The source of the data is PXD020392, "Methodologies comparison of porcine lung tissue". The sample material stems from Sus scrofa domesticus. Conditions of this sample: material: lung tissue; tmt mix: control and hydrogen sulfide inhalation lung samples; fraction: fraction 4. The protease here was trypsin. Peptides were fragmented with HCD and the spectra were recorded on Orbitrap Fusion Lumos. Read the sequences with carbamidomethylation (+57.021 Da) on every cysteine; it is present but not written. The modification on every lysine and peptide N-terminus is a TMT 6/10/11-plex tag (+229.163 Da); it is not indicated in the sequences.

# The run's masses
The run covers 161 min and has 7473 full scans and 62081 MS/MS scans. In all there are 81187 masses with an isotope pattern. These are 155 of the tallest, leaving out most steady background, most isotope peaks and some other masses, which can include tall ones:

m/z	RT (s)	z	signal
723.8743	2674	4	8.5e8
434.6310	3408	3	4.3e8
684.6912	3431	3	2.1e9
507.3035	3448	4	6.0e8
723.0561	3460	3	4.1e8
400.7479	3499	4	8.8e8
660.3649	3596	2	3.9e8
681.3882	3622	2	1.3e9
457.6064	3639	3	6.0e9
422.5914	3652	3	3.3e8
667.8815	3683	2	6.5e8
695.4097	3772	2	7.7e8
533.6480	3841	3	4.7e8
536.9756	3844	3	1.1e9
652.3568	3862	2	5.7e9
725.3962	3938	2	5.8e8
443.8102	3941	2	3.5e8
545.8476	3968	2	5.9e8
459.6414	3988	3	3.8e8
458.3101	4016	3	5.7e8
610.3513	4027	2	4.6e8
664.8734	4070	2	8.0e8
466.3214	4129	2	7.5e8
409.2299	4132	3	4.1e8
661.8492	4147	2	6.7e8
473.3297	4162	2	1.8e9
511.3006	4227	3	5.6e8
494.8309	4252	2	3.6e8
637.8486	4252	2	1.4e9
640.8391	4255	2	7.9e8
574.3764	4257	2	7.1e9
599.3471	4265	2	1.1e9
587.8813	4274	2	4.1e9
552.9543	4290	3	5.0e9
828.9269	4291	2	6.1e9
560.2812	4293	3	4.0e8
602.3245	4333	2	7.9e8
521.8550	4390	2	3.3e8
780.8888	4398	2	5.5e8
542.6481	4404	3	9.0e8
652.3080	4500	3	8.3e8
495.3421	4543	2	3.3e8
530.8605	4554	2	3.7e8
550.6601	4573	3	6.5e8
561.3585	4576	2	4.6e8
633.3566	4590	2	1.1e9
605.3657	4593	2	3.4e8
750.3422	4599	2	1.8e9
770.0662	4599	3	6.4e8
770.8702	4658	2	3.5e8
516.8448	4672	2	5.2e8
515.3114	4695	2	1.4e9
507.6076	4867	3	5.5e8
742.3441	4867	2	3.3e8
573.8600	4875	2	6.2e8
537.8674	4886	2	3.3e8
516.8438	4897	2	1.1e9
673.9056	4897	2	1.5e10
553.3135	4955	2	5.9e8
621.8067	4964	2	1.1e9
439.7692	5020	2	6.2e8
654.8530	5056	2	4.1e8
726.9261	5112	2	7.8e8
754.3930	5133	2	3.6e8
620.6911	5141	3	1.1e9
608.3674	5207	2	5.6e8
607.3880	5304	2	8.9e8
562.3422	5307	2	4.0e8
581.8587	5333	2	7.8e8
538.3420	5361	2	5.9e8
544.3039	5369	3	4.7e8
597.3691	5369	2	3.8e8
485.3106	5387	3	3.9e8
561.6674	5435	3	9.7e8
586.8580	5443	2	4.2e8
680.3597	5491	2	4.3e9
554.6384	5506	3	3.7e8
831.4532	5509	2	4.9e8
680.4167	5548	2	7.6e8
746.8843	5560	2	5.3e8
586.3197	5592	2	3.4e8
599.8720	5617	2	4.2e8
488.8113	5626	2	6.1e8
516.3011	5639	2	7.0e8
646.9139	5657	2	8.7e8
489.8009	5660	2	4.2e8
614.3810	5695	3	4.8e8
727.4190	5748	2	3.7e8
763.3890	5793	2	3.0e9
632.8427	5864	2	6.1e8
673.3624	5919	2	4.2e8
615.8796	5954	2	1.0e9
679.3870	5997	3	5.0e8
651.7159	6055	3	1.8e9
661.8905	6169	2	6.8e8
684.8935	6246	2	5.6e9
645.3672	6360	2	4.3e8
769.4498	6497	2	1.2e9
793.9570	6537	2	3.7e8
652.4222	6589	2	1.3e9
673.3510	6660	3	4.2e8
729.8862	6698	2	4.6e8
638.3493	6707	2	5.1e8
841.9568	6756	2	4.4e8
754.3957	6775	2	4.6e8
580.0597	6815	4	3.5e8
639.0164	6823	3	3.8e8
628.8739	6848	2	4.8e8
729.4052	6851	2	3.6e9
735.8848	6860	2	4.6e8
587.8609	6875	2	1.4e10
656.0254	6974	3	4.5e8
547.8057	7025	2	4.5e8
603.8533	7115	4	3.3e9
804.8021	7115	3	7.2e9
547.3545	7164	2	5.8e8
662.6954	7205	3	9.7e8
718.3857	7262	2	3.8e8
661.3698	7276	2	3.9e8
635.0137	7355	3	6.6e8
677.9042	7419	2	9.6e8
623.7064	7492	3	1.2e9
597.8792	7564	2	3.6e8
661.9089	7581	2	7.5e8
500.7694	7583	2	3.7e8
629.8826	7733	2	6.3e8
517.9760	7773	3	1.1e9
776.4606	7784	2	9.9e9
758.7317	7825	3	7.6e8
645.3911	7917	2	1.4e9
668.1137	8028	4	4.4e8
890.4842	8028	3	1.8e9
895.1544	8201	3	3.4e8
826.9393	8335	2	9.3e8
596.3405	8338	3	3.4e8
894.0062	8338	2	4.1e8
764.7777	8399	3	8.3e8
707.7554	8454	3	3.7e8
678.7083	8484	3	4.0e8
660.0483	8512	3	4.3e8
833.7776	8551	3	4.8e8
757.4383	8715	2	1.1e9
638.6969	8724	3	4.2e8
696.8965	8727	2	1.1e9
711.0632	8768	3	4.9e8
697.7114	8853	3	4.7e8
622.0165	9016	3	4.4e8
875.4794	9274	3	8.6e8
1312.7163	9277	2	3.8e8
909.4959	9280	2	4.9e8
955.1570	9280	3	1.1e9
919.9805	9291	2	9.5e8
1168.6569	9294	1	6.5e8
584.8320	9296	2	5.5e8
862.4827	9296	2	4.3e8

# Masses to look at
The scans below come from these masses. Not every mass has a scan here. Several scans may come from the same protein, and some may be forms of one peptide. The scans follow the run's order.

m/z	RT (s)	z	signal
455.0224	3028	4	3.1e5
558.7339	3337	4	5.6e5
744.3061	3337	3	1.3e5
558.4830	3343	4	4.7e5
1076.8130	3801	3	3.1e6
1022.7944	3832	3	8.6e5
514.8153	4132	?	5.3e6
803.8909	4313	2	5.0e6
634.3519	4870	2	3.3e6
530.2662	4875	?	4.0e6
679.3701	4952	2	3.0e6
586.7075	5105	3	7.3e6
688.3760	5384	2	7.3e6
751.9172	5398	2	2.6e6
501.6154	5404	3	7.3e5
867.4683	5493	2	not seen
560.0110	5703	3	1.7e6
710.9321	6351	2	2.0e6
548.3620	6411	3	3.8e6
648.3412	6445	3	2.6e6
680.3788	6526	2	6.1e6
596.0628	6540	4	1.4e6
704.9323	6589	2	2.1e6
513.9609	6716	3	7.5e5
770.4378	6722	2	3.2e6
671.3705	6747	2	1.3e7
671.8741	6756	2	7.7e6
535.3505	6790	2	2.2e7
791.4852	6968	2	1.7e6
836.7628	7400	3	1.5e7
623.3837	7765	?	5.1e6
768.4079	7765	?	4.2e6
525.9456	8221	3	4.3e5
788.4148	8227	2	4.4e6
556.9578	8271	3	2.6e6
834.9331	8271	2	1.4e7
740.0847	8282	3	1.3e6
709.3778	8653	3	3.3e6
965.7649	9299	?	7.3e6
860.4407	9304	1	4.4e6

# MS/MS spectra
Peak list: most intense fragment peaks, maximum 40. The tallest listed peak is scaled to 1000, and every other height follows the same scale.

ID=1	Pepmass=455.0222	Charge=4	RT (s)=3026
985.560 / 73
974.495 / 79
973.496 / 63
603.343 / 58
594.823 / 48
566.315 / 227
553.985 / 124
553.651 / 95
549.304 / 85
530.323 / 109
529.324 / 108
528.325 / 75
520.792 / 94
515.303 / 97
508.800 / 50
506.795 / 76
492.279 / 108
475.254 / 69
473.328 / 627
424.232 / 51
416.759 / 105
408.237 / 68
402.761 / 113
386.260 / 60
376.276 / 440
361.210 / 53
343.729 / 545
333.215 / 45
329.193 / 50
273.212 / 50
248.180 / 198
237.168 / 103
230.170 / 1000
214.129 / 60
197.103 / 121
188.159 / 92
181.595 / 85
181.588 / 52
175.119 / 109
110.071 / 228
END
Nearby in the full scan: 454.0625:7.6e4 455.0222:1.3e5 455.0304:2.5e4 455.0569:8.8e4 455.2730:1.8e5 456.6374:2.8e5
Matched peaks: internal-GR at 214.129, intact tag at 230.170, y2(2+) at 237.168, y7(3+) at 329.193, a1 at 333.215, y4(2+) at 343.729, b1 at 361.210, y1 at 376.276, b3(2+) at 416.759, y2 at 473.328, b2 at 475.254, b5(2+) at 508.800, b6(2+) at 566.315, b7(2+) at 594.823, y7 at 985.560
Peptide candidates: {"MNKPSDGRPK": 0.99}
From: NADH dehydrogenase [ubiquinone] flavoprotein 1, mitochondrial (NDUFV1, A0A8D1GLK1)

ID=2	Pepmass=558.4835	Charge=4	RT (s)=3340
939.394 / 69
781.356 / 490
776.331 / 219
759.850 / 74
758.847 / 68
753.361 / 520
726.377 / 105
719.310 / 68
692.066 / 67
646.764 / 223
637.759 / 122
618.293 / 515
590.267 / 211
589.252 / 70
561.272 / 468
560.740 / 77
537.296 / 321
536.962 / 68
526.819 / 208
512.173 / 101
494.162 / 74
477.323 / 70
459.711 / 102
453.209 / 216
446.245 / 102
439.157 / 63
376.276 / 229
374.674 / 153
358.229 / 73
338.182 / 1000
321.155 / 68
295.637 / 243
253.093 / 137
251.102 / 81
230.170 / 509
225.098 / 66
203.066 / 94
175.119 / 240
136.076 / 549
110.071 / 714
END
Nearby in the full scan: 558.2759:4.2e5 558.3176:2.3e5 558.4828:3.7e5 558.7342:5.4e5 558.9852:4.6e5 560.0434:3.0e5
Matched peaks: imm(H) at 110.071, imm(Y) at 136.076, y1 at 175.119, internal-SD at 203.066, internal-HS at 225.098, intact tag at 230.170, internal-HD at 253.093, y4(2+) at 295.637, y2-17 at 321.155, y2 at 338.182, internal-GEHD at 439.157, b2 at 446.245, y3 at 453.209, b6(2+) at 459.711, b8(2+) at 560.740, b3 at 561.272, b9(2+) at 589.252, y4 at 590.267, b4 at 618.293, b10-18(2+) at 637.759, b10(2+) at 646.764, y5 at 719.310, a5 at 753.361, y6 at 776.331, b5 at 781.356, y7 at 939.394
Peptide candidates: {"SEDGYHSDGDYGEHDYR": 0.99}
From: RNA-binding protein 5 (RBM5, A0A8D1WBW5)

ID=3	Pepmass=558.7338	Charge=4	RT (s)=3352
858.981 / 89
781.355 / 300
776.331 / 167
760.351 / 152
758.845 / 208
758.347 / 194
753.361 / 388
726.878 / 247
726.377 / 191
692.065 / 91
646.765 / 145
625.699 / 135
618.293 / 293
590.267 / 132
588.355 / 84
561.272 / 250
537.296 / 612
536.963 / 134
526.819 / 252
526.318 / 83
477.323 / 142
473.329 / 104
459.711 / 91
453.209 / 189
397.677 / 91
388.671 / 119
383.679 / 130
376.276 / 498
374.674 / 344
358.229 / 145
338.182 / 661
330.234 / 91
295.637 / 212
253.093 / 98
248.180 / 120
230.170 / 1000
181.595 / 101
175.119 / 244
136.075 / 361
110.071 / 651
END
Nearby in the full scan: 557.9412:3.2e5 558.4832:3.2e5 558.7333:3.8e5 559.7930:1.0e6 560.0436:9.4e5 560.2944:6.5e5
Matched peaks: imm(H) at 110.071, imm(Y) at 136.075, y1 at 175.119, intact tag at 230.170, y4(2+) at 295.637, y2 at 338.182, y6(2+) at 388.671, y3 at 453.209, b6(2+) at 459.711, b3 at 561.272, y4 at 590.267, b4 at 618.293, b10(2+) at 646.765, a5 at 753.361, y6 at 776.331, b5 at 781.355
Peptide candidates: {"SEDGYHSDGDYGEHDYR via the M+1 peak": 0.99}
From: RNA-binding protein 5 (RBM5, A0A8D1WBW5)

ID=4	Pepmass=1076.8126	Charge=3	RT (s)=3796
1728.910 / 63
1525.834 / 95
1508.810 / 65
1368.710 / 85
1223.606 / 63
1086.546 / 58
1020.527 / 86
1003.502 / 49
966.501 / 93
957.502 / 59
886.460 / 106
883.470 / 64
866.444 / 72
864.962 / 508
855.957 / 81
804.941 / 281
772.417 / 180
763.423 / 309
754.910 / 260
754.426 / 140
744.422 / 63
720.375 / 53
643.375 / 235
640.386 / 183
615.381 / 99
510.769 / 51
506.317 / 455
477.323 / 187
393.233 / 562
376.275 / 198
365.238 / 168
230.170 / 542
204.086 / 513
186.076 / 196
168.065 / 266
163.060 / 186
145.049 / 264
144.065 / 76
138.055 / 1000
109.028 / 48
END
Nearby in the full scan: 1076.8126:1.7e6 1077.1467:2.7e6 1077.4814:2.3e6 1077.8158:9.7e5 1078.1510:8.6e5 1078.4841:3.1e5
Matched peaks: HexNAc fragment oxonium at 138.055, HexNAc fragment oxonium at 144.065, HexNAc-2H2O oxonium at 168.065, HexNAc-H2O oxonium at 186.076, HexNAc oxonium at 204.086, intact tag at 230.170, a1 at 365.238, y1 at 376.275, b1 at 393.233, y2 at 477.323, b2 at 506.317, y6(2+) at 510.769, a3 at 615.381, y3 at 640.386, b3 at 643.375, a4 at 744.422, y4 at 754.426, Y0(2+) at 763.423, b4 at 772.417, Y1(2+) at 864.962, y5-17 at 866.444, y5 at 883.470, b5 at 886.460, Y2(2+) at 966.501, y6-17 at 1003.502, y6 at 1020.527, Y0 at 1525.834, Y1 at 1728.910
Peptide candidates: {"YIHEN(HexNAc2Hex8)YTK": 0.90}
From: Procollagen-lysine,2-oxoglutarate 5-dioxygenase 1 (PLOD1, A0A8D1RHE5)

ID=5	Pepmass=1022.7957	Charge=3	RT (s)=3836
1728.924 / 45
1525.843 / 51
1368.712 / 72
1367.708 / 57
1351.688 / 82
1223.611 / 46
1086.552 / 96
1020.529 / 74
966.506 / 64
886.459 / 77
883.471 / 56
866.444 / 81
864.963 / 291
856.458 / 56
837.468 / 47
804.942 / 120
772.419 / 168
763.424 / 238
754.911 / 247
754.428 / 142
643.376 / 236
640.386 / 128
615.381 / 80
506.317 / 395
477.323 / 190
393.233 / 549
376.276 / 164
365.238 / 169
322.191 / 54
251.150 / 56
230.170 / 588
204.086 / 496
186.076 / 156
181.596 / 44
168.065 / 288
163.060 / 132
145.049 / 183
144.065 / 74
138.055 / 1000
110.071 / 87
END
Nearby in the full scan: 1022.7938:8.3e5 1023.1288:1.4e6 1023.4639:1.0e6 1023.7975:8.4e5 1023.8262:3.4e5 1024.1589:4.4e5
Matched peaks: imm(H) at 110.071, HexNAc fragment oxonium at 138.055, HexNAc fragment oxonium at 144.065, HexNAc-2H2O oxonium at 168.065, HexNAc-H2O oxonium at 186.076, HexNAc oxonium at 204.086, intact tag at 230.170, internal-IH at 251.150, b3(2+) at 322.191, a1 at 365.238, y1 at 376.276, b1 at 393.233, y2 at 477.323, b2 at 506.317, a3 at 615.381, y3 at 640.386, b3 at 643.376, y4 at 754.428, Y0(2+) at 763.424, b4 at 772.419, Y1(2+) at 864.963, y5-17 at 866.444, y5 at 883.471, b5 at 886.459, Y2(2+) at 966.506, y6 at 1020.529, Y0 at 1525.843, Y1 at 1728.924
Peptide candidates: {"YIHEN(HexNAc2Hex7)YTK": 0.90}
From: Procollagen-lysine,2-oxoglutarate 5-dioxygenase 1 (PLOD1, A0A8D1RHE5)

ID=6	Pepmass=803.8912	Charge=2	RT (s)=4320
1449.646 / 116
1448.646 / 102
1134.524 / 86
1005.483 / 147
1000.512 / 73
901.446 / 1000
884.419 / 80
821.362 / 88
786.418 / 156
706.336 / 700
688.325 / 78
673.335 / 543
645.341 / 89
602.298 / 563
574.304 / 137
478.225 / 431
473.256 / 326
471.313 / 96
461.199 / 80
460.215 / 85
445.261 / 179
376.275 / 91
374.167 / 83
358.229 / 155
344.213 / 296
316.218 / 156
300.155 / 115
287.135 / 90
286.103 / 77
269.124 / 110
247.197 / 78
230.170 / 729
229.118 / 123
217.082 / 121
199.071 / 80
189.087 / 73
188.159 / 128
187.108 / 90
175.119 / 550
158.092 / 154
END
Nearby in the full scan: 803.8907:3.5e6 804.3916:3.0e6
Matched peaks: y1-17 at 158.092, y1 at 175.119, internal-ES-28 at 189.087, internal-ES-18 at 199.071, internal-ES at 217.082, internal-LD at 229.118, intact tag at 230.170, y2-17 at 287.135, internal-ALD at 300.155, a1 at 316.218, b1 at 344.213, y3-17 at 374.167, a2 at 445.261, y4-18 at 460.215, y4-17 at 461.199, b2 at 473.256, y4 at 478.225, a3 at 574.304, b3 at 602.298, a4 at 645.341, b4 at 673.335, y6-18 at 688.325, y6 at 706.336, b5 at 786.418, y7 at 821.362, b6-17 at 884.419, b6 at 901.446, b7 at 1000.512, y9 at 1005.483, y10 at 1134.524
Peptide candidates: {"NEEALDVESSER": 0.99}
From: Neogenin (NEO1, A0A4X1TKD7)

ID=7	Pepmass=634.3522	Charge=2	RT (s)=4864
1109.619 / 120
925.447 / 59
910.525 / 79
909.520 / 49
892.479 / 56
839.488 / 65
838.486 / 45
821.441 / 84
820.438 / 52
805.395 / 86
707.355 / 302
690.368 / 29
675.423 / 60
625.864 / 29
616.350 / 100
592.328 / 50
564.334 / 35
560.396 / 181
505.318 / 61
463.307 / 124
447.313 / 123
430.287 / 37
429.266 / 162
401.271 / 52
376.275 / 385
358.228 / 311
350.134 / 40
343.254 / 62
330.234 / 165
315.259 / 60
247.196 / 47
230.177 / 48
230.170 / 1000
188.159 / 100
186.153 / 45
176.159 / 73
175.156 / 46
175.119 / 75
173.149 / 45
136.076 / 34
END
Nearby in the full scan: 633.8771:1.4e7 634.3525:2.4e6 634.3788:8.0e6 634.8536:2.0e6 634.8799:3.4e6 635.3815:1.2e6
Matched peaks: intact tag at 230.170, a1 at 315.259, b1 at 343.254, y1 at 376.275, b2 at 430.287, y2 at 463.307, b4 at 690.368, b5 at 805.395, y6 at 925.447
Peptide candidates: {"LSMEDSK": 0.98}
From: Regulation of nuclear pre-mRNA domain-containing protein (RPRD1B, A0A8D0LTE4)
Probably co-isolated: QAYDLAK (2+), giving b2 at 429.266, y2 at 447.313, y3 at 560.396, b3 at 592.328, y4 at 675.423, b4 at 707.355, b5 at 820.438, y5 at 838.486, y6 at 909.520

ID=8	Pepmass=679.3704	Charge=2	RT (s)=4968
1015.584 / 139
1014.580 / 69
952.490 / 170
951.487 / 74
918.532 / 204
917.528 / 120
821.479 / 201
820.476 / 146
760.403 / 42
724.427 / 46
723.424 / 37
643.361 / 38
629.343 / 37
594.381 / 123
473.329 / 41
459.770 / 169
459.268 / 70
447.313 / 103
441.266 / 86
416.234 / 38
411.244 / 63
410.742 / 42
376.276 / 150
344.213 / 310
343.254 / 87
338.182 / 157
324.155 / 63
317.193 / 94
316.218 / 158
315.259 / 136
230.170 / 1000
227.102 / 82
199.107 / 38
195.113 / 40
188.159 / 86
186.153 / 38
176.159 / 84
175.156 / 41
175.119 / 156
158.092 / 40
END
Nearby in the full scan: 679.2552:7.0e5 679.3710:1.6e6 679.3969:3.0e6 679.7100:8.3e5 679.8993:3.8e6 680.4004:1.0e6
Matched peaks: y1-17 at 158.092, y1 at 175.119, intact tag at 230.170, a1 at 315.259, y3 at 317.193, b1 at 343.254, y9-64 at 951.487
Peptide candidates: {"IPPEM(ox)IDAAR": 0.90}
From: Family with sequence similarity 162 member B (A0A8D1FSK6)
Probably co-isolated: NPPPEFAK (2+), giving y1 at 376.276, b2 at 441.266, y2 at 447.313, y3 at 594.381, y4 at 723.424, y5 at 820.476, y6 at 917.528, y7 at 1014.580

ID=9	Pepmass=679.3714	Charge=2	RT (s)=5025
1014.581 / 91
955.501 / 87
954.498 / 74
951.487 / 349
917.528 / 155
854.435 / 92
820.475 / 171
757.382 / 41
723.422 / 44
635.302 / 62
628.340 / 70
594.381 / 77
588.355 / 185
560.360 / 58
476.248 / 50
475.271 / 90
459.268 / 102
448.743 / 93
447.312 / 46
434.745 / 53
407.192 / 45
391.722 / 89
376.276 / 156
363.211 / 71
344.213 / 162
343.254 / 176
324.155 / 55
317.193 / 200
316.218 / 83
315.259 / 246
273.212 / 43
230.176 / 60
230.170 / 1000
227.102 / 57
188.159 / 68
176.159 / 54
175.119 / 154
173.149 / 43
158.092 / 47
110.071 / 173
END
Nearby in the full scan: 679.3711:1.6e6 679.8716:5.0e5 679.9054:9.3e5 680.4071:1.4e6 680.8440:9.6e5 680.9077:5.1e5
Same precursor as scan 8. Recurring here: scan 8's b1, y1 and y3.
Matched peaks: y1-17 at 158.092, y1 at 175.119, intact tag at 230.170, a1 at 315.259, y3 at 317.193, b1 at 343.254, y6-64 at 628.340, y7-64 at 757.382, y8-64 at 854.435, y9-64 at 951.487
Peptide candidates: {"IPPEM(ox)IDAAR": 0.90}
From: Family with sequence similarity 162 member B (A0A8D1FSK6)
Probably co-isolated: NPPPEFAK (2+), giving y1 at 376.276, y2 at 447.312, y3 at 594.381, y4 at 723.422, y5 at 820.475, y6 at 917.528, y7 at 1014.581

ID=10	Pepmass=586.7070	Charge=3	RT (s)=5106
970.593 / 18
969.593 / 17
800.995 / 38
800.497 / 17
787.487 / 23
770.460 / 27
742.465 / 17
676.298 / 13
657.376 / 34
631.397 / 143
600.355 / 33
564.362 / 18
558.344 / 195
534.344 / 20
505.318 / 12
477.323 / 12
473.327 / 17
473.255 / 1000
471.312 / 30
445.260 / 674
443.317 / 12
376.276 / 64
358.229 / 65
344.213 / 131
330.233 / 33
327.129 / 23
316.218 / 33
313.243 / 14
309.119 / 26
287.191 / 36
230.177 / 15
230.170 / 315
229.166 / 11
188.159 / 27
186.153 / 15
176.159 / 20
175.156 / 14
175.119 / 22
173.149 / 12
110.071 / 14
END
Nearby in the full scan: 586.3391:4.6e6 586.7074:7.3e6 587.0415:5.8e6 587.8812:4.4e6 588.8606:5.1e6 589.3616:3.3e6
Matched peaks: intact tag at 230.170, a1 at 330.233, b1 at 358.229, y1 at 376.276, a2 at 443.317, b2 at 471.312, y2 at 477.323, y3 at 534.344, b6(2+) at 564.362, b3 at 600.355, y4 at 631.397, b4 at 657.376, a5 at 742.465, b5 at 770.460
Peptide candidates: {"QLEGLKPGTK": 0.99}
From: Pogo transposable element with ZNF domain (POGZ, A0A4X1VVP8)

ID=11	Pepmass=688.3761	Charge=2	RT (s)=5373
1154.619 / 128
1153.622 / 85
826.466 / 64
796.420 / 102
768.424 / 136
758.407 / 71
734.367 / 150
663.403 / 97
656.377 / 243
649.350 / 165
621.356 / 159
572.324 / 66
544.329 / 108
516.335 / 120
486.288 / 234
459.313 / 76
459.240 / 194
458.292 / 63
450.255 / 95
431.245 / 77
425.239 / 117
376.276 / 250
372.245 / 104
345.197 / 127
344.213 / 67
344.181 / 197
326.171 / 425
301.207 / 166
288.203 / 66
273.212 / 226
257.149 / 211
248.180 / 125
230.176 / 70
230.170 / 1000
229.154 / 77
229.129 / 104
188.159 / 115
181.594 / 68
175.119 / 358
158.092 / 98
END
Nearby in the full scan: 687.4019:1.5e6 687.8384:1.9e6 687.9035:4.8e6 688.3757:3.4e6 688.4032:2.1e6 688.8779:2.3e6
Matched peaks: intact tag at 230.170, a1 at 273.212, b1 at 301.207, b2 at 372.245, y1 at 376.276, a3 at 458.292, y2-64 at 459.313, b3 at 486.288, y3-64 at 516.335, a4 at 621.356, b4 at 649.350, parent-64(2+) at 656.377, y4-64 at 663.403, a5 at 768.424, b5 at 796.420, y5-64 at 826.466
Peptide candidates: {"AANYFGM(ox)K": 0.99}
From: Sphingosine-1-phosphate lyase 1 (SGPL1, A0A287BEZ7)

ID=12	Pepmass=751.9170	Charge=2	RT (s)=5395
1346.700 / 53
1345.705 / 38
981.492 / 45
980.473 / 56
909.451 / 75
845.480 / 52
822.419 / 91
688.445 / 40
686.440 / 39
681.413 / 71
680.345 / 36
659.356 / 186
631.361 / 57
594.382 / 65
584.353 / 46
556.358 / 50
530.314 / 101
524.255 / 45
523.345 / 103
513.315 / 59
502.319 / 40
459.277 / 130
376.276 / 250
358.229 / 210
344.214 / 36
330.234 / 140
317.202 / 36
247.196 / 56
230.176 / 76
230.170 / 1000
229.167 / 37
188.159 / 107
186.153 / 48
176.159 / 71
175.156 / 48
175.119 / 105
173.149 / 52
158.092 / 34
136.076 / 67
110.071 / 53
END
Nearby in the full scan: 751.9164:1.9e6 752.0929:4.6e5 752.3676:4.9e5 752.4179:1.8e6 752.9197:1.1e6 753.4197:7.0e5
Matched peaks: imm(Y) at 136.076, intact tag at 230.170, a1 at 330.234, b1 at 358.229, y1 at 376.276, b2 at 459.277, a3 at 502.319, y2 at 523.345, b3 at 530.314, y3 at 594.382, a4 at 631.361, b4 at 659.356, y4 at 681.413, b5 at 822.419, b6 at 909.451
Peptide candidates: {"QTAEYSAFK": 0.99}
From: Outer dense fiber protein 2 (ODF2, A0A5G2QQD3)

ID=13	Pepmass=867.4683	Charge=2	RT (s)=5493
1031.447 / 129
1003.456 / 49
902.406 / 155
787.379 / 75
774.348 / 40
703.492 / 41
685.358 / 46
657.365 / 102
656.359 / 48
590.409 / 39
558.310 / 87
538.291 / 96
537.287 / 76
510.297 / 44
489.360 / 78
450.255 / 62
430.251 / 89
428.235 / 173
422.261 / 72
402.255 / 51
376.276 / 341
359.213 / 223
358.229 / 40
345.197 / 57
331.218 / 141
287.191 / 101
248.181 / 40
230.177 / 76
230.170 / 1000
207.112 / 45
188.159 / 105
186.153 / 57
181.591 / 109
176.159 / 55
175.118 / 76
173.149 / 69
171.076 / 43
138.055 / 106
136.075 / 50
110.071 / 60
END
Matched peaks: intact tag at 230.170, a1 at 331.218, b1 at 359.213, y1 at 376.276, a2 at 402.255, b2 at 430.251, y2 at 489.360, b3 at 558.310, y3 at 590.409, y4 at 703.492, b5 at 787.379, b6 at 902.406, a7 at 1003.456, b7 at 1031.447
Peptide candidates: {"EAQNDDELTIK": 0.99}
From: SH3 domain-containing kinase-binding protein 1 (SH3KBP1, A0A0B8RSA2)

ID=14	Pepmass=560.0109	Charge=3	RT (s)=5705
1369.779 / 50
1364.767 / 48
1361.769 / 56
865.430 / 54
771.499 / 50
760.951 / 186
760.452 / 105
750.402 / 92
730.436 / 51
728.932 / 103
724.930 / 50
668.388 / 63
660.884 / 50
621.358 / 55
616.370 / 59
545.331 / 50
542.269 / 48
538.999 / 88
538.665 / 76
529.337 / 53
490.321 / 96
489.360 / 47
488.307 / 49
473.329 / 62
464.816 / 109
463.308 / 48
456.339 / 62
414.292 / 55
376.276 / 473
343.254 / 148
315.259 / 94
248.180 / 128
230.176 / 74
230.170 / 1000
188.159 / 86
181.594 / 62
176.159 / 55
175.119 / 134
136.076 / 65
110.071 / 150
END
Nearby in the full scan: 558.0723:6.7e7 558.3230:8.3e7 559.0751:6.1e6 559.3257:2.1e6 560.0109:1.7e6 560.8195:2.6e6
Matched peaks: intact tag at 230.170, a1 at 315.259, b1 at 343.254, y1 at 376.276, b2 at 456.339, b4(2+) at 464.816, y2 at 490.321, b5(2+) at 529.337, y3 at 621.358, y7(2+) at 668.388, y4 at 750.402, y5 at 865.430
Peptide candidates: {"ILKDEMNK": 0.99}
From: Outer dense fiber protein 2 (ODF2, A0A5G2QQD3)

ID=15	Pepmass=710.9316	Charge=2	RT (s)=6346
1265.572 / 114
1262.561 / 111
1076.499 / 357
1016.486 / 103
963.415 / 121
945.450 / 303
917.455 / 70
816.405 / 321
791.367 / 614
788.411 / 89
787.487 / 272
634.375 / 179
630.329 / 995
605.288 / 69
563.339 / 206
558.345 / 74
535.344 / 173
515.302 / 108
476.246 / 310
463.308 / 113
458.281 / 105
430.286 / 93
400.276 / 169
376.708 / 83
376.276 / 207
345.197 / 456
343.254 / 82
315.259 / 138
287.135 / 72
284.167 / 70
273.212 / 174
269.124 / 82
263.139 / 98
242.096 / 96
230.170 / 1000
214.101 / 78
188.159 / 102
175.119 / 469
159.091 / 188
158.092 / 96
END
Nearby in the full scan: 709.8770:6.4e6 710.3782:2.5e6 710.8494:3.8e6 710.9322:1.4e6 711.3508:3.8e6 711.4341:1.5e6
Matched peaks: intact tag at 230.170, a1 at 315.259, b1 at 343.254, y1 at 376.276, b2 at 400.276, y2 at 463.308, a3 at 535.344, b3 at 563.339, b4 at 634.375, y5 at 787.487
Peptide candidates: {"IGYAPNLSK": 0.99}
From: Procollagen-lysine,2-oxoglutarate 5-dioxygenase 1 (PLOD1, A0A8D1RHE5)

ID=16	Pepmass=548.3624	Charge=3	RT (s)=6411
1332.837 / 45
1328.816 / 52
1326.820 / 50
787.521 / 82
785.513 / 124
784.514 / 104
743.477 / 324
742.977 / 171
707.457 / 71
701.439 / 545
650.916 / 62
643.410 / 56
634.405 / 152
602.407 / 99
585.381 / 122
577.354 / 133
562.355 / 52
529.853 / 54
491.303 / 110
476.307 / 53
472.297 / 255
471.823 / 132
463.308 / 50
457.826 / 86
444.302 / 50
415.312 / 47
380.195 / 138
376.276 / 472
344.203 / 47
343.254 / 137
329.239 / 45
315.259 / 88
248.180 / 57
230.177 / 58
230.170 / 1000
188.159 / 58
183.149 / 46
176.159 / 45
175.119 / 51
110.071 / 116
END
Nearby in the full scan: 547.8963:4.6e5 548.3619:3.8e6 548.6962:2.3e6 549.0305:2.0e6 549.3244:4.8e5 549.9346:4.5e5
Matched peaks: intact tag at 230.170, a1 at 315.259, b1 at 343.254, y1 at 376.276, a2 at 444.302, b4-17(2+) at 463.308, b4(2+) at 471.823, b2 at 472.297, y2 at 491.303, y5(2+) at 529.853, b3 at 585.381, b7(2+) at 634.405, y7(2+) at 650.916, y4 at 701.439
Peptide candidates: {"LELKPIDK": 0.99}
From: Neogenin (NEO1, A0A4X1TKD7)

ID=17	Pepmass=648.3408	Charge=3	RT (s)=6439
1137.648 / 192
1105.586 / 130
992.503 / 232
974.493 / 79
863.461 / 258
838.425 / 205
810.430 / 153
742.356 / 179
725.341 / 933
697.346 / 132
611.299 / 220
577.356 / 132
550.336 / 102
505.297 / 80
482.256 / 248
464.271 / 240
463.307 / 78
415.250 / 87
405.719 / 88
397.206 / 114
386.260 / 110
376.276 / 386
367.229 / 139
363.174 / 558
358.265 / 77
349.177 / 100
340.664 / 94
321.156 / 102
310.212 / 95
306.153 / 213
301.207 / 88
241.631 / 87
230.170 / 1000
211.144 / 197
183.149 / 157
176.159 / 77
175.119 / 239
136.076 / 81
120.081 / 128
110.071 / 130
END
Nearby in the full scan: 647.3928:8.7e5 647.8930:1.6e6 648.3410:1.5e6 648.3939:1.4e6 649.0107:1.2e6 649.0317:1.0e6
Matched peaks: imm(H) at 110.071, imm(Y) at 136.076, y1 at 175.119, internal-PI-28 at 183.149, internal-PI at 211.144, intact tag at 230.170, b2(2+) at 241.631, b3(2+) at 306.153, internal-PIV at 310.212, y2-17 at 321.156, b4(2+) at 363.174, b1 at 367.229, b2 at 482.256, y4 at 550.336, b3 at 611.299, b10(2+) at 697.346, b4 at 725.341, a5 at 810.430, b5 at 838.425, y7 at 863.461, y8-18 at 974.493, y8 at 992.503, y9 at 1105.586
Peptide candidates: {"HDENILESEPIVYR": 0.99}
From: Enhancer of mRNA-decapping protein 3 (EDC3, A0A8D0SQY2)

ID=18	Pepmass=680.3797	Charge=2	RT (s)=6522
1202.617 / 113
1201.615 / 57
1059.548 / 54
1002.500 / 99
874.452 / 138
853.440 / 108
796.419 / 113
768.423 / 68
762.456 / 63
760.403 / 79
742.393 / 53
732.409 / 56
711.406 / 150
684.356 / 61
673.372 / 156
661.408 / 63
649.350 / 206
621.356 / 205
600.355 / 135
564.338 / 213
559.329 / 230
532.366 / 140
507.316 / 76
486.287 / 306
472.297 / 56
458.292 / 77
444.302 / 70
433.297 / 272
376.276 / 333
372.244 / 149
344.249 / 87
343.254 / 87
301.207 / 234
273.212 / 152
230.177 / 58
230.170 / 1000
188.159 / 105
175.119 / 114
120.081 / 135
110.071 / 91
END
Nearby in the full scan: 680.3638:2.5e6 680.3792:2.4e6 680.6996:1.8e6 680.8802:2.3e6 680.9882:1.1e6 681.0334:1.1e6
Compared with scan 11, this peptide measures about 15.99 Da lighter. Recurring here: that scan's b1, b2, b3, b4, b5 and y1.
Matched peaks: imm(F) at 120.081, intact tag at 230.170, a1 at 273.212, b1 at 301.207, a2 at 344.249, b2 at 372.244, y1 at 376.276, a3 at 458.292, b3 at 486.287, y2 at 507.316, y3 at 564.338, a4 at 621.356, b4 at 649.350, y4 at 711.406, a5 at 768.423, b5 at 796.419, b6 at 853.440, y7 at 1059.548
Peptide candidates: {"AANYFGMK": 0.99}
From: Sphingosine-1-phosphate lyase 1 (SGPL1, A0A287BEZ7)
Probably co-isolated: LTDNSNQFQTEVGK (3+), giving y2 at 433.297, b2 at 444.302, y3 at 532.366, b3 at 559.329, y4 at 661.408, b4 at 673.372, b5 at 760.403, y5 at 762.456, b6 at 874.452, b7 at 1002.500

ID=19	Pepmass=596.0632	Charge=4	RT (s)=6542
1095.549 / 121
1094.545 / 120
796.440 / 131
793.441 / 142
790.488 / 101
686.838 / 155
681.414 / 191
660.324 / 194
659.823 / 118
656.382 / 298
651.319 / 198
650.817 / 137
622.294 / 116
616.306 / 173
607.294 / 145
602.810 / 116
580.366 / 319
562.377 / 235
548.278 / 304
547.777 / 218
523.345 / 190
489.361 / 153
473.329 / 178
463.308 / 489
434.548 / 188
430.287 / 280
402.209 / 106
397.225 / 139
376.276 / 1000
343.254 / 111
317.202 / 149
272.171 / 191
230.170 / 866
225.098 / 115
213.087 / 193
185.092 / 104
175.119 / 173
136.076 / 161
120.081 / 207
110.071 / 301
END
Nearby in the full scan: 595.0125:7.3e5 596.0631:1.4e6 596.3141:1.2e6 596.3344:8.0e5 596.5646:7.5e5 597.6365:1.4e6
Matched peaks: imm(H) at 110.071, imm(F) at 120.081, internal-PD-28 at 185.092, internal-PD at 213.087, internal-HS at 225.098, intact tag at 230.170, b1 at 317.202, y1 at 376.276, b5(2+) at 397.225, b2 at 430.287, y2 at 523.345, b7(2+) at 547.777, y3 at 580.366, b8(2+) at 616.306, b9-18(2+) at 650.817, y15(3+) at 651.319, b4 at 656.382, b9(2+) at 659.823, y4 at 681.414, b5 at 793.441, y5 at 796.440, b7 at 1094.545, b7 M+1 at 1095.549
Peptide candidates: {"SIPEHWDHSAVPDTGFK": 0.99}
From: Poly [ADP-ribose] polymerase 12 (A0A8D1M0T7)

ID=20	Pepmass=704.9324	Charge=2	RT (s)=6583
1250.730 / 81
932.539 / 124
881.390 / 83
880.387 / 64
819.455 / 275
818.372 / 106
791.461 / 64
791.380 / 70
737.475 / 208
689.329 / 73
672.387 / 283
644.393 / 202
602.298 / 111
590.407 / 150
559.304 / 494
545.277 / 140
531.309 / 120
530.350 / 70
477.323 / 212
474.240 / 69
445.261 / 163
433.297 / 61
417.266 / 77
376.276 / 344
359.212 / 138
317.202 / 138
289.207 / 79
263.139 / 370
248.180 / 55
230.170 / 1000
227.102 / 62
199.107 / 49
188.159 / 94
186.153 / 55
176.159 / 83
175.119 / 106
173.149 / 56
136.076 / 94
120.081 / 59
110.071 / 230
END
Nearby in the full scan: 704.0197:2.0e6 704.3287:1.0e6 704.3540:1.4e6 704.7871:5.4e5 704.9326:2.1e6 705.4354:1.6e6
Matched peaks: imm(F) at 120.081, intact tag at 230.170, a1 at 289.207, b1 at 317.202, y1 at 376.276, a2 at 417.266, b2 at 445.261, y2 at 477.323, a3 at 531.309, b3 at 559.304, y3 at 590.407, a4 at 644.393, b4 at 672.387, y4 at 737.475, a5 at 791.461, b5 at 819.455, b6 at 932.539
Peptide candidates: {"SQNIFLTK": 0.99}
From: non-specific serine/threonine protein kinase (NEK1, A0A8D1WQR9)

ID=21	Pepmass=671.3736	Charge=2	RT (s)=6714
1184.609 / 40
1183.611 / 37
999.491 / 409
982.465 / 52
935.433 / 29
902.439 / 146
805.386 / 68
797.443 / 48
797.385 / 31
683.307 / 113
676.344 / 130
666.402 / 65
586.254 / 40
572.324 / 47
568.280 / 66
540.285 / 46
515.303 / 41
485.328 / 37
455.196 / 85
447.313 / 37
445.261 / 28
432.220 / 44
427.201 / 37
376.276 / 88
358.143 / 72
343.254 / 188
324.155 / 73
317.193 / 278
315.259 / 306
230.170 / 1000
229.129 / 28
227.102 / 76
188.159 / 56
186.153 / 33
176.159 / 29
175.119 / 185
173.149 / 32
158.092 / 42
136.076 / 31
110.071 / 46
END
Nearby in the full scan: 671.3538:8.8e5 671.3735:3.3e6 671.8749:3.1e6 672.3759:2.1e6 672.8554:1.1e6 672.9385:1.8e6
Against scan 8, the neutral mass is about 15.99 Da lighter. Shared peaks include that scan's b1, y1 and y3.
Matched peaks: y1-17 at 158.092, y1 at 175.119, internal-PE at 227.102, y2-17 at 229.129, intact tag at 230.170, a1 at 315.259, y3 at 317.193, internal-PPE at 324.155, b1 at 343.254, internal-PEM at 358.143, y4 at 432.220, internal-PPEM at 455.196, internal-PPEMI at 568.280, internal-PEMID at 586.254, b4 at 666.402, y6 at 676.344, internal-PPEMID at 683.307, b5 at 797.443, y7 at 805.386, y8 at 902.439, y9-17 at 982.465, y9 at 999.491
Peptide candidates: {"IPPEMIDAAR": 0.99}
From: Family with sequence similarity 162 member B (A0A8D1FSK6)

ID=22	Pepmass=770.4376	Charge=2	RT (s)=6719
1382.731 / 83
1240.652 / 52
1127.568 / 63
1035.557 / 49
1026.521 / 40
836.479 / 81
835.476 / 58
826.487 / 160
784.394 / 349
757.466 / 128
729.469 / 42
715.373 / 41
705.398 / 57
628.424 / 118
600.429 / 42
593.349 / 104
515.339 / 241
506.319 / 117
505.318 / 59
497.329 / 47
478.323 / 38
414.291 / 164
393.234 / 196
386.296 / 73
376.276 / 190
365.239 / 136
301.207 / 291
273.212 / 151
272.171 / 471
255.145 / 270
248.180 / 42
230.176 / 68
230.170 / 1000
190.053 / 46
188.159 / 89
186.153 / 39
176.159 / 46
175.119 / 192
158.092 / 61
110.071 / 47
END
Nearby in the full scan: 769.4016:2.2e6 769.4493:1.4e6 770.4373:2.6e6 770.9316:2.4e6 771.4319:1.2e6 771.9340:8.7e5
Matched peaks: intact tag at 230.170, a1 at 365.239, y1 at 376.276, b1 at 393.234, a2 at 478.323, y2 at 505.318, b2 at 506.319, b3 at 593.349, y4 at 705.398, b5 at 835.476, b7 at 1035.557
Peptide candidates: {"YLSLEAEEK": 0.99}
From: Pogo transposable element with ZNF domain (POGZ, A0A4X1VVP8)

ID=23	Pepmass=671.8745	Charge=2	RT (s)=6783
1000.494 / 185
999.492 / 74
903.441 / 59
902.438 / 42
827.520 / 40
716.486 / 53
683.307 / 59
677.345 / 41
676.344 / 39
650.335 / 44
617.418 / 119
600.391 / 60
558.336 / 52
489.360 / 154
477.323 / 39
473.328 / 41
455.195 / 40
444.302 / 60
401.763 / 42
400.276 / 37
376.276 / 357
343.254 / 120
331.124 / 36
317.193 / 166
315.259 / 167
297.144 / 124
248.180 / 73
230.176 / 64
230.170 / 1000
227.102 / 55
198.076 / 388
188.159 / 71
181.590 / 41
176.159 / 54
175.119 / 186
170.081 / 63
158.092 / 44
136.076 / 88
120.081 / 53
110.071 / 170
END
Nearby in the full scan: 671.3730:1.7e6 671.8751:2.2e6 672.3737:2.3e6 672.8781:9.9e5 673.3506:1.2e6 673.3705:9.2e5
Matched peaks: y1-17 at 158.092, y1 at 175.119, intact tag at 230.170, a1 at 315.259, y3 at 317.193, b1 at 343.254, y6 at 676.344, y6 M+1 at 677.345, y8 at 902.438, y8 M+1 at 903.441, y9 at 999.492, y9 M+1 at 1000.494
Peptide candidates: {"IPPEMIDAAR via the M+1 peak": 0.99}
From: Family with sequence similarity 162 member B (A0A8D1FSK6)

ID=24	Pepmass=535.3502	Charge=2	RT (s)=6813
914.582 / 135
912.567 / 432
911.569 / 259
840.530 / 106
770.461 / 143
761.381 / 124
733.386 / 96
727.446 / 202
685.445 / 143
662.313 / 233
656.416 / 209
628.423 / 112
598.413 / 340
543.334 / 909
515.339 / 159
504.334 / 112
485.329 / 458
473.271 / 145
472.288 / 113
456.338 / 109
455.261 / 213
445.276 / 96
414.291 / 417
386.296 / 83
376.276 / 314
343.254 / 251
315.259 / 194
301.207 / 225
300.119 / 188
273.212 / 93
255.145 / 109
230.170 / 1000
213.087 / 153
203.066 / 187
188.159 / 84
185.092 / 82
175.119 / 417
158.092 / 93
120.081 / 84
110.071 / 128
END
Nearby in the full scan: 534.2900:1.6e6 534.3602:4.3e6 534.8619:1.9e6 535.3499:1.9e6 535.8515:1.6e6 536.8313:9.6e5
Matched peaks: y1-17 at 158.092, y1 at 175.119, intact tag at 230.170, y2-17 at 255.145, a1 at 315.259, b1 at 343.254, b4 at 628.423, b5 at 685.445, y7 at 727.446
Peptide candidates: {"LTIAGLPR": 0.80, "something else": 0.20}
From: Neogenin (NEO1, A0A4X1TKD7), if the peptide is right

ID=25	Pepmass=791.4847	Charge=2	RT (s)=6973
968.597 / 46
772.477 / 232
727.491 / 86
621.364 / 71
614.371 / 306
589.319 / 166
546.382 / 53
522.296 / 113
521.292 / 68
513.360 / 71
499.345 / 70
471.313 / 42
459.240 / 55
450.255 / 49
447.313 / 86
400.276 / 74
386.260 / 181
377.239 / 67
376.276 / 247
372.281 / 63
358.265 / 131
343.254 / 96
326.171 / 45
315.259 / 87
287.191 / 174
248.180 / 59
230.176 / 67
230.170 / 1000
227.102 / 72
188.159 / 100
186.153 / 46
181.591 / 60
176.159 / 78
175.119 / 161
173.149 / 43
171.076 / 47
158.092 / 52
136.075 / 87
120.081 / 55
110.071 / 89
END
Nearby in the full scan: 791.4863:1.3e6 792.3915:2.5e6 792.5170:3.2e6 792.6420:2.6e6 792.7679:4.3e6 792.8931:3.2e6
Matched peaks: intact tag at 230.170, b1 at 287.191, internal-IDP at 326.171, a2 at 358.265, y1 at 376.276, b2 at 386.260, y2 at 447.313, b3 at 499.345, internal-PVPEV at 522.296, y3 at 546.382, b4 at 614.371, y5 at 772.477, y7 at 968.597
Peptide candidates: {"GVIDPVPEVAK": 0.99}
From: Sphingosine-1-phosphate lyase 1 (SGPL1, A0A287BEZ7)

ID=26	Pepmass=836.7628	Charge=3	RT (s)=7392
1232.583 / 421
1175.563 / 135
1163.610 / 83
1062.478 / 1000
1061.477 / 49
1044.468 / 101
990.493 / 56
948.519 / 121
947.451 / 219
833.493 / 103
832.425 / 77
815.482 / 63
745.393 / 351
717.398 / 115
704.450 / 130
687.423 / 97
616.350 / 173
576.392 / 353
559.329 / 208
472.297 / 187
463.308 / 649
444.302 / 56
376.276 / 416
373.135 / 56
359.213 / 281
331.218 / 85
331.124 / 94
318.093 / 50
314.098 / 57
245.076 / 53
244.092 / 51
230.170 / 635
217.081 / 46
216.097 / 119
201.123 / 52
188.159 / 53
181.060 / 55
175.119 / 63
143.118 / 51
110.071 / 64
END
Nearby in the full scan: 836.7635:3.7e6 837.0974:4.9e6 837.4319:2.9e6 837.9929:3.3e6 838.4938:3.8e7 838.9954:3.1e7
Matched peaks: internal-LS at 201.123, internal-SQ at 216.097, internal-ES at 217.081, intact tag at 230.170, internal-QD at 244.092, internal-DE at 245.076, internal-SDD at 318.093, internal-SQD at 331.124, a1 at 331.218, b1 at 359.213, internal-QDE at 373.135, y1 at 376.276, a2 at 444.302, y2 at 463.308, b2 at 472.297, b3 at 559.329, y3 at 576.392, b4 at 616.350, y4-17 at 687.423, y4 at 704.450, a5 at 717.398, b5 at 745.393, y5-18 at 815.482, b6 at 832.425, y5 at 833.493, b7 at 947.451, y6 at 948.519, b8-18 at 1044.468, b8 at 1062.478, y8 at 1163.610, b9 at 1175.563, b10 at 1232.583
Peptide candidates: {"ELSGESDDLGISQDEQLSK": 0.99}
From: SH3 domain-containing kinase-binding protein 1 (SH3KBP1, A0A0B8RSA2)

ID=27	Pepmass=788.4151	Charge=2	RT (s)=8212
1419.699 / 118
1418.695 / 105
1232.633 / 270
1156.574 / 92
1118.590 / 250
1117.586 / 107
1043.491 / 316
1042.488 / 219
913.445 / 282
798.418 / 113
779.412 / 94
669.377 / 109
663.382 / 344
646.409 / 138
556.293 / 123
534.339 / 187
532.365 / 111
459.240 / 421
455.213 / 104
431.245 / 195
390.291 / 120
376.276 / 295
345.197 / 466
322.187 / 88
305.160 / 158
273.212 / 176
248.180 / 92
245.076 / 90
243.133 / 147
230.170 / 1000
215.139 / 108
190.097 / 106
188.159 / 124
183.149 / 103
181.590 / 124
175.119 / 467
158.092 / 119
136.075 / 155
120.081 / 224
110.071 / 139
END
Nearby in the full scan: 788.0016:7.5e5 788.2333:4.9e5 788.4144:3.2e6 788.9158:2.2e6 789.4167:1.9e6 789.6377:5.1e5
Matched peaks: imm(F) at 120.081, y1-17 at 158.092, y1 at 175.119, internal-IE-28 at 215.139, intact tag at 230.170, internal-IE at 243.133, internal-ED at 245.076, y2-17 at 305.160, y2 at 322.187, b1 at 345.197, a2 at 431.245, internal-PIED at 455.213, b2 at 459.240, y4 at 534.339, b3 at 556.293, y5 at 663.382, b4 at 669.377, parent-18(2+) at 779.412, b5 at 798.418, b6 at 913.445, b7 at 1042.488, y9 at 1117.586
Peptide candidates: {"DNPIEDELVFR": 0.99}
From: Tripartite motif-containing protein 3 (TRIM3, A0A4X1SG42)

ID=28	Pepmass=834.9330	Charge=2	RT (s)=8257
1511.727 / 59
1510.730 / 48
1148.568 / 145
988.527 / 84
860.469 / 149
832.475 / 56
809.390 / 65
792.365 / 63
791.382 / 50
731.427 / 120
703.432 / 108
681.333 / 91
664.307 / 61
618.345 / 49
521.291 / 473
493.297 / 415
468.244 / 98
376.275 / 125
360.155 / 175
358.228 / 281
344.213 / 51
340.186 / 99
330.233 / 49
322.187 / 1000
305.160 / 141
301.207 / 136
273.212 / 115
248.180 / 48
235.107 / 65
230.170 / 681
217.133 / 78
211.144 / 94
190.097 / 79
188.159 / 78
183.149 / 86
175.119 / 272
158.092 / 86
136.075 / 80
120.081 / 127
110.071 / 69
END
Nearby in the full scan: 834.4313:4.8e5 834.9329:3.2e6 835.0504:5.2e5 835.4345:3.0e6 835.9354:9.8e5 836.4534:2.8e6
Matched peaks: imm(F) at 120.081, imm(Y) at 136.075, y1-17 at 158.092, y1 at 175.119, internal-PL-28 at 183.149, internal-PL at 211.144, intact tag at 230.170, a1 at 273.212, b1 at 301.207, y2-17 at 305.160, y2 at 322.187, a2 at 330.233, internal-PLE at 340.186, b2 at 358.228, internal-PFD at 360.155, internal-PLEQ at 468.244, a3 at 493.297, b3 at 521.291, b4 at 618.345, y5-17 at 664.307, y5 at 681.333, a5 at 703.432, b5 at 731.427, y6-18 at 791.382, y6-17 at 792.365, y6 at 809.390, a6 at 832.475, b6 at 860.469, b7 at 988.527, y9 at 1148.568
Peptide candidates: {"AGYPLEQPFDFR": 0.99}
From: Sphingosine-1-phosphate lyase 1 (SGPL1, A0A287BEZ7)

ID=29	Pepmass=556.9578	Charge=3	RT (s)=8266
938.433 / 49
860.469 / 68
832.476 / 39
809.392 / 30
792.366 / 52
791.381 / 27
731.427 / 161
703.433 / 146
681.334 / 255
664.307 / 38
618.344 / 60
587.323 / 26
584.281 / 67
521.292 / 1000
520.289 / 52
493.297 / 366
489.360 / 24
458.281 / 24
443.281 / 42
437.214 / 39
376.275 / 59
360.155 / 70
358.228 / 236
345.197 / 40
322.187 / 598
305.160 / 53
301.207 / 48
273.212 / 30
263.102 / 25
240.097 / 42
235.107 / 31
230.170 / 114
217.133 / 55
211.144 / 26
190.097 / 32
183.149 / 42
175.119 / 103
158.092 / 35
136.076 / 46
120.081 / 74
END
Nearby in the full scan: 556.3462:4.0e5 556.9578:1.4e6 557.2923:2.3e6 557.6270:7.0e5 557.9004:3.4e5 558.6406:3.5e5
Same neutral mass as scan 28, at another charge and at about the same time. Shared peaks include scan 28's b3, b4, b5, b6, y1, y2, y5 and y6.
Matched peaks: imm(F) at 120.081, imm(Y) at 136.076, y1-17 at 158.092, y1 at 175.119, internal-PL-28 at 183.149, internal-PL at 211.144, intact tag at 230.170, internal-FD-28 at 235.107, internal-FD at 263.102, a1 at 273.212, b1 at 301.207, y2-17 at 305.160, y2 at 322.187, b2 at 358.228, internal-PFD at 360.155, y3 at 437.214, a3 at 493.297, b3 at 521.292, y4 at 584.281, b4 at 618.344, y5-17 at 664.307, y5 at 681.334, a5 at 703.433, b5 at 731.427, y6-18 at 791.381, y6-17 at 792.366, y6 at 809.392, a6 at 832.476, b6 at 860.469, y7 at 938.433
Peptide candidates: {"AGYPLEQPFDFR": 0.99}
From: Sphingosine-1-phosphate lyase 1 (SGPL1, A0A287BEZ7)

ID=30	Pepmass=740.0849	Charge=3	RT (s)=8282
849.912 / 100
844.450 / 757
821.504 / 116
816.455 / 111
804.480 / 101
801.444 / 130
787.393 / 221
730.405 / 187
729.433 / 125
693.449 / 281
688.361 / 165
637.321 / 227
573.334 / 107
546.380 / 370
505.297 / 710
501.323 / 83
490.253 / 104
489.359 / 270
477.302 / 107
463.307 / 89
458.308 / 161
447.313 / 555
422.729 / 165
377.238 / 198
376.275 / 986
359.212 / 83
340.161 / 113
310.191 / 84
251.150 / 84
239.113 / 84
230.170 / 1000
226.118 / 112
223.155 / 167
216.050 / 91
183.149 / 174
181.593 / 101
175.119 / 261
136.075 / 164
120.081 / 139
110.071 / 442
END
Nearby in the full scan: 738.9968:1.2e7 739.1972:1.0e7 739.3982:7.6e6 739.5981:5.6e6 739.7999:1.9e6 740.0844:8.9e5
Matched peaks: imm(F) at 120.081, internal-QP at 226.118, intact tag at 230.170, internal-PQN at 340.161, y1 at 376.275, b1 at 377.238, y2 at 447.313, a2 at 477.302, b2 at 505.297, y3 at 546.380, y4 at 693.449, b4 at 730.405, y5-17 at 804.480, a5 at 816.455, y5 at 821.504, b5 at 844.450
Peptide candidates: {"FQPQNPLSGAQQFVAK": 0.99}
From: Transcriptional adapter 1 (TADA1, F1S248)

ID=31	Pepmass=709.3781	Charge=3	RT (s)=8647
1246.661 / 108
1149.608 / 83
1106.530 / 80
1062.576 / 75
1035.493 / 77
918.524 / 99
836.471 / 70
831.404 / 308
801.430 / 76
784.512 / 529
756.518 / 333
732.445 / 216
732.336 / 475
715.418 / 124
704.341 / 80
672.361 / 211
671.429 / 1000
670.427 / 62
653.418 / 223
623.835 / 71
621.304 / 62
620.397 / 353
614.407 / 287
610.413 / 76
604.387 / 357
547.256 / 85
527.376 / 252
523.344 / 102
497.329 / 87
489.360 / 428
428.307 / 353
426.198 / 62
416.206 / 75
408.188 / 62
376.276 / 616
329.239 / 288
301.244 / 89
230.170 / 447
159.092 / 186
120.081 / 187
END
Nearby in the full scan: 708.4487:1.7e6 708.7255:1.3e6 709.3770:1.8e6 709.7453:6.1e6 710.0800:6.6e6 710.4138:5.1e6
Matched peaks: imm(F) at 120.081, intact tag at 230.170, y1 at 376.276, y2 at 523.344, b3 at 547.256, y3 at 620.397, a5 at 704.341, b5 at 732.336, b6 at 831.404, y5 at 836.471, b8 at 1035.493, b9 at 1106.530
Peptide candidates: {"DSDGQVFGALASEPFK": 0.99}
From: Oxidation resistance protein 1 (OXR1, A0A4X1TH27)
Probably co-isolated: VVVSGLPPSGSWQDLK (3+), giving b2 at 428.307, y2 at 489.360, b3 at 527.376, y3 at 604.387, b4 at 614.407, b5 at 671.429, y4 at 732.445, b6 at 784.512, y5 at 918.524, y7 at 1062.576, y8 at 1149.608, y9 at 1246.661

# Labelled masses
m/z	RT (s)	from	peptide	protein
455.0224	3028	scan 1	MNKPSDGRPK	NDUFV1
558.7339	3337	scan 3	SEDGYHSDGDYGEHDYR via the M+1 peak	RBM5
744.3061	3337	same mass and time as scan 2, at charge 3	SEDGYHSDGDYGEHDYR	RBM5
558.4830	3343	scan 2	SEDGYHSDGDYGEHDYR	RBM5
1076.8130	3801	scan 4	YIHEN(HexNAc2Hex8)YTK	PLOD1
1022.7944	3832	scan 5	YIHEN(HexNAc2Hex7)YTK	PLOD1
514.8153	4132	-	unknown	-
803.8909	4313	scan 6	NEEALDVESSER	NEO1
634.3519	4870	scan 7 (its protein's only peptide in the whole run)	LSMEDSK	RPRD1B (rests on one peptide)
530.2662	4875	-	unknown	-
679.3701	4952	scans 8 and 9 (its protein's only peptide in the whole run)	IPPEM(ox)IDAAR	Family with sequence similarity 162 member B (A0A8D1FSK6) (rests on one peptide)
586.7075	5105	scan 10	QLEGLKPGTK	POGZ
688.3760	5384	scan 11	AANYFGM(ox)K	SGPL1
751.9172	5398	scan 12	QTAEYSAFK	ODF2
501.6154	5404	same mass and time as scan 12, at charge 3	QTAEYSAFK	ODF2
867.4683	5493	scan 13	EAQNDDELTIK	SH3KBP1
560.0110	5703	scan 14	ILKDEMNK	ODF2
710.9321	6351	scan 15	IGYAPNLSK	PLOD1
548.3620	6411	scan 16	LELKPIDK	NEO1
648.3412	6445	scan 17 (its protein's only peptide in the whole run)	HDENILESEPIVYR	EDC3 (rests on one peptide)
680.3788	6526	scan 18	AANYFGMK	SGPL1
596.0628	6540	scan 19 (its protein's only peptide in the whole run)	SIPEHWDHSAVPDTGFK	Poly [ADP-ribose] polymerase 12 (A0A8D1M0T7) (rests on one peptide)
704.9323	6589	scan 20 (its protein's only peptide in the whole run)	SQNIFLTK	NEK1 (rests on one peptide)
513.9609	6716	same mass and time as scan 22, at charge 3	YLSLEAEEK	POGZ
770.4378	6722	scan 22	YLSLEAEEK	POGZ
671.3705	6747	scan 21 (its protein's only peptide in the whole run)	IPPEMIDAAR	Family with sequence similarity 162 member B (A0A8D1FSK6) (rests on one peptide)
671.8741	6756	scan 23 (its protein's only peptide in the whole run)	IPPEMIDAAR via the M+1 peak	Family with sequence similarity 162 member B (A0A8D1FSK6) (rests on one peptide)
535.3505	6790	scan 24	LTIAGLPR (uncertain)	NEO1, if the peptide is right
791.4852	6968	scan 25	GVIDPVPEVAK	SGPL1
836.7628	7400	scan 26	ELSGESDDLGISQDEQLSK	SH3KBP1
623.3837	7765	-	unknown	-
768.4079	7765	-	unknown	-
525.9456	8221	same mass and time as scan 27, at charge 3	DNPIEDELVFR	TRIM3
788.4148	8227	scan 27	DNPIEDELVFR	TRIM3
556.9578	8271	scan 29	AGYPLEQPFDFR	SGPL1
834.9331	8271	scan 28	AGYPLEQPFDFR	SGPL1
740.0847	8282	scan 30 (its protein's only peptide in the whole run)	FQPQNPLSGAQQFVAK	TADA1 (rests on one peptide)
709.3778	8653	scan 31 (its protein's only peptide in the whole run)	DSDGQVFGALASEPFK	OXR1 (rests on one peptide)
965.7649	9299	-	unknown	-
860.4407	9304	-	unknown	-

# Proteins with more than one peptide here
- Scans 4, 5 and 15: 2 peptides of Procollagen-lysine,2-oxoglutarate 5-dioxygenase 1 (PLOD1, A0A8D1RHE5). These scans cover residues 157-165 and 533-540 of its 726 residues.
- Scans 6 and 16: 2 peptides of Neogenin (NEO1, A0A4X1TKD7). These scans cover residues 285-296 and 1174-1181 of its 1465 residues. Scan 24 may belong here too.
- Scans 10 and 22: 2 peptides of Pogo transposable element with ZNF domain (POGZ, A0A4X1VVP8). These scans cover residues 678-687 and 1021-1029 of its 1412 residues.
- Scans 11, 18, 25, 28 and 29: 3 peptides of Sphingosine-1-phosphate lyase 1 (SGPL1, A0A287BEZ7). These scans cover residues 289-296, 334-344 and 370-381 of its 609 residues.
- Scans 12 and 14: 2 peptides of Outer dense fiber protein 2 (ODF2, A0A5G2QQD3). These scans cover residues 492-500 and 568-575 of its 913 residues.
- Scans 13 and 26: 2 peptides of SH3 domain-containing kinase-binding protein 1 (SH3KBP1, A0A0B8RSA2). These scans cover residues 154-172 and 279-289 of its 665 residues.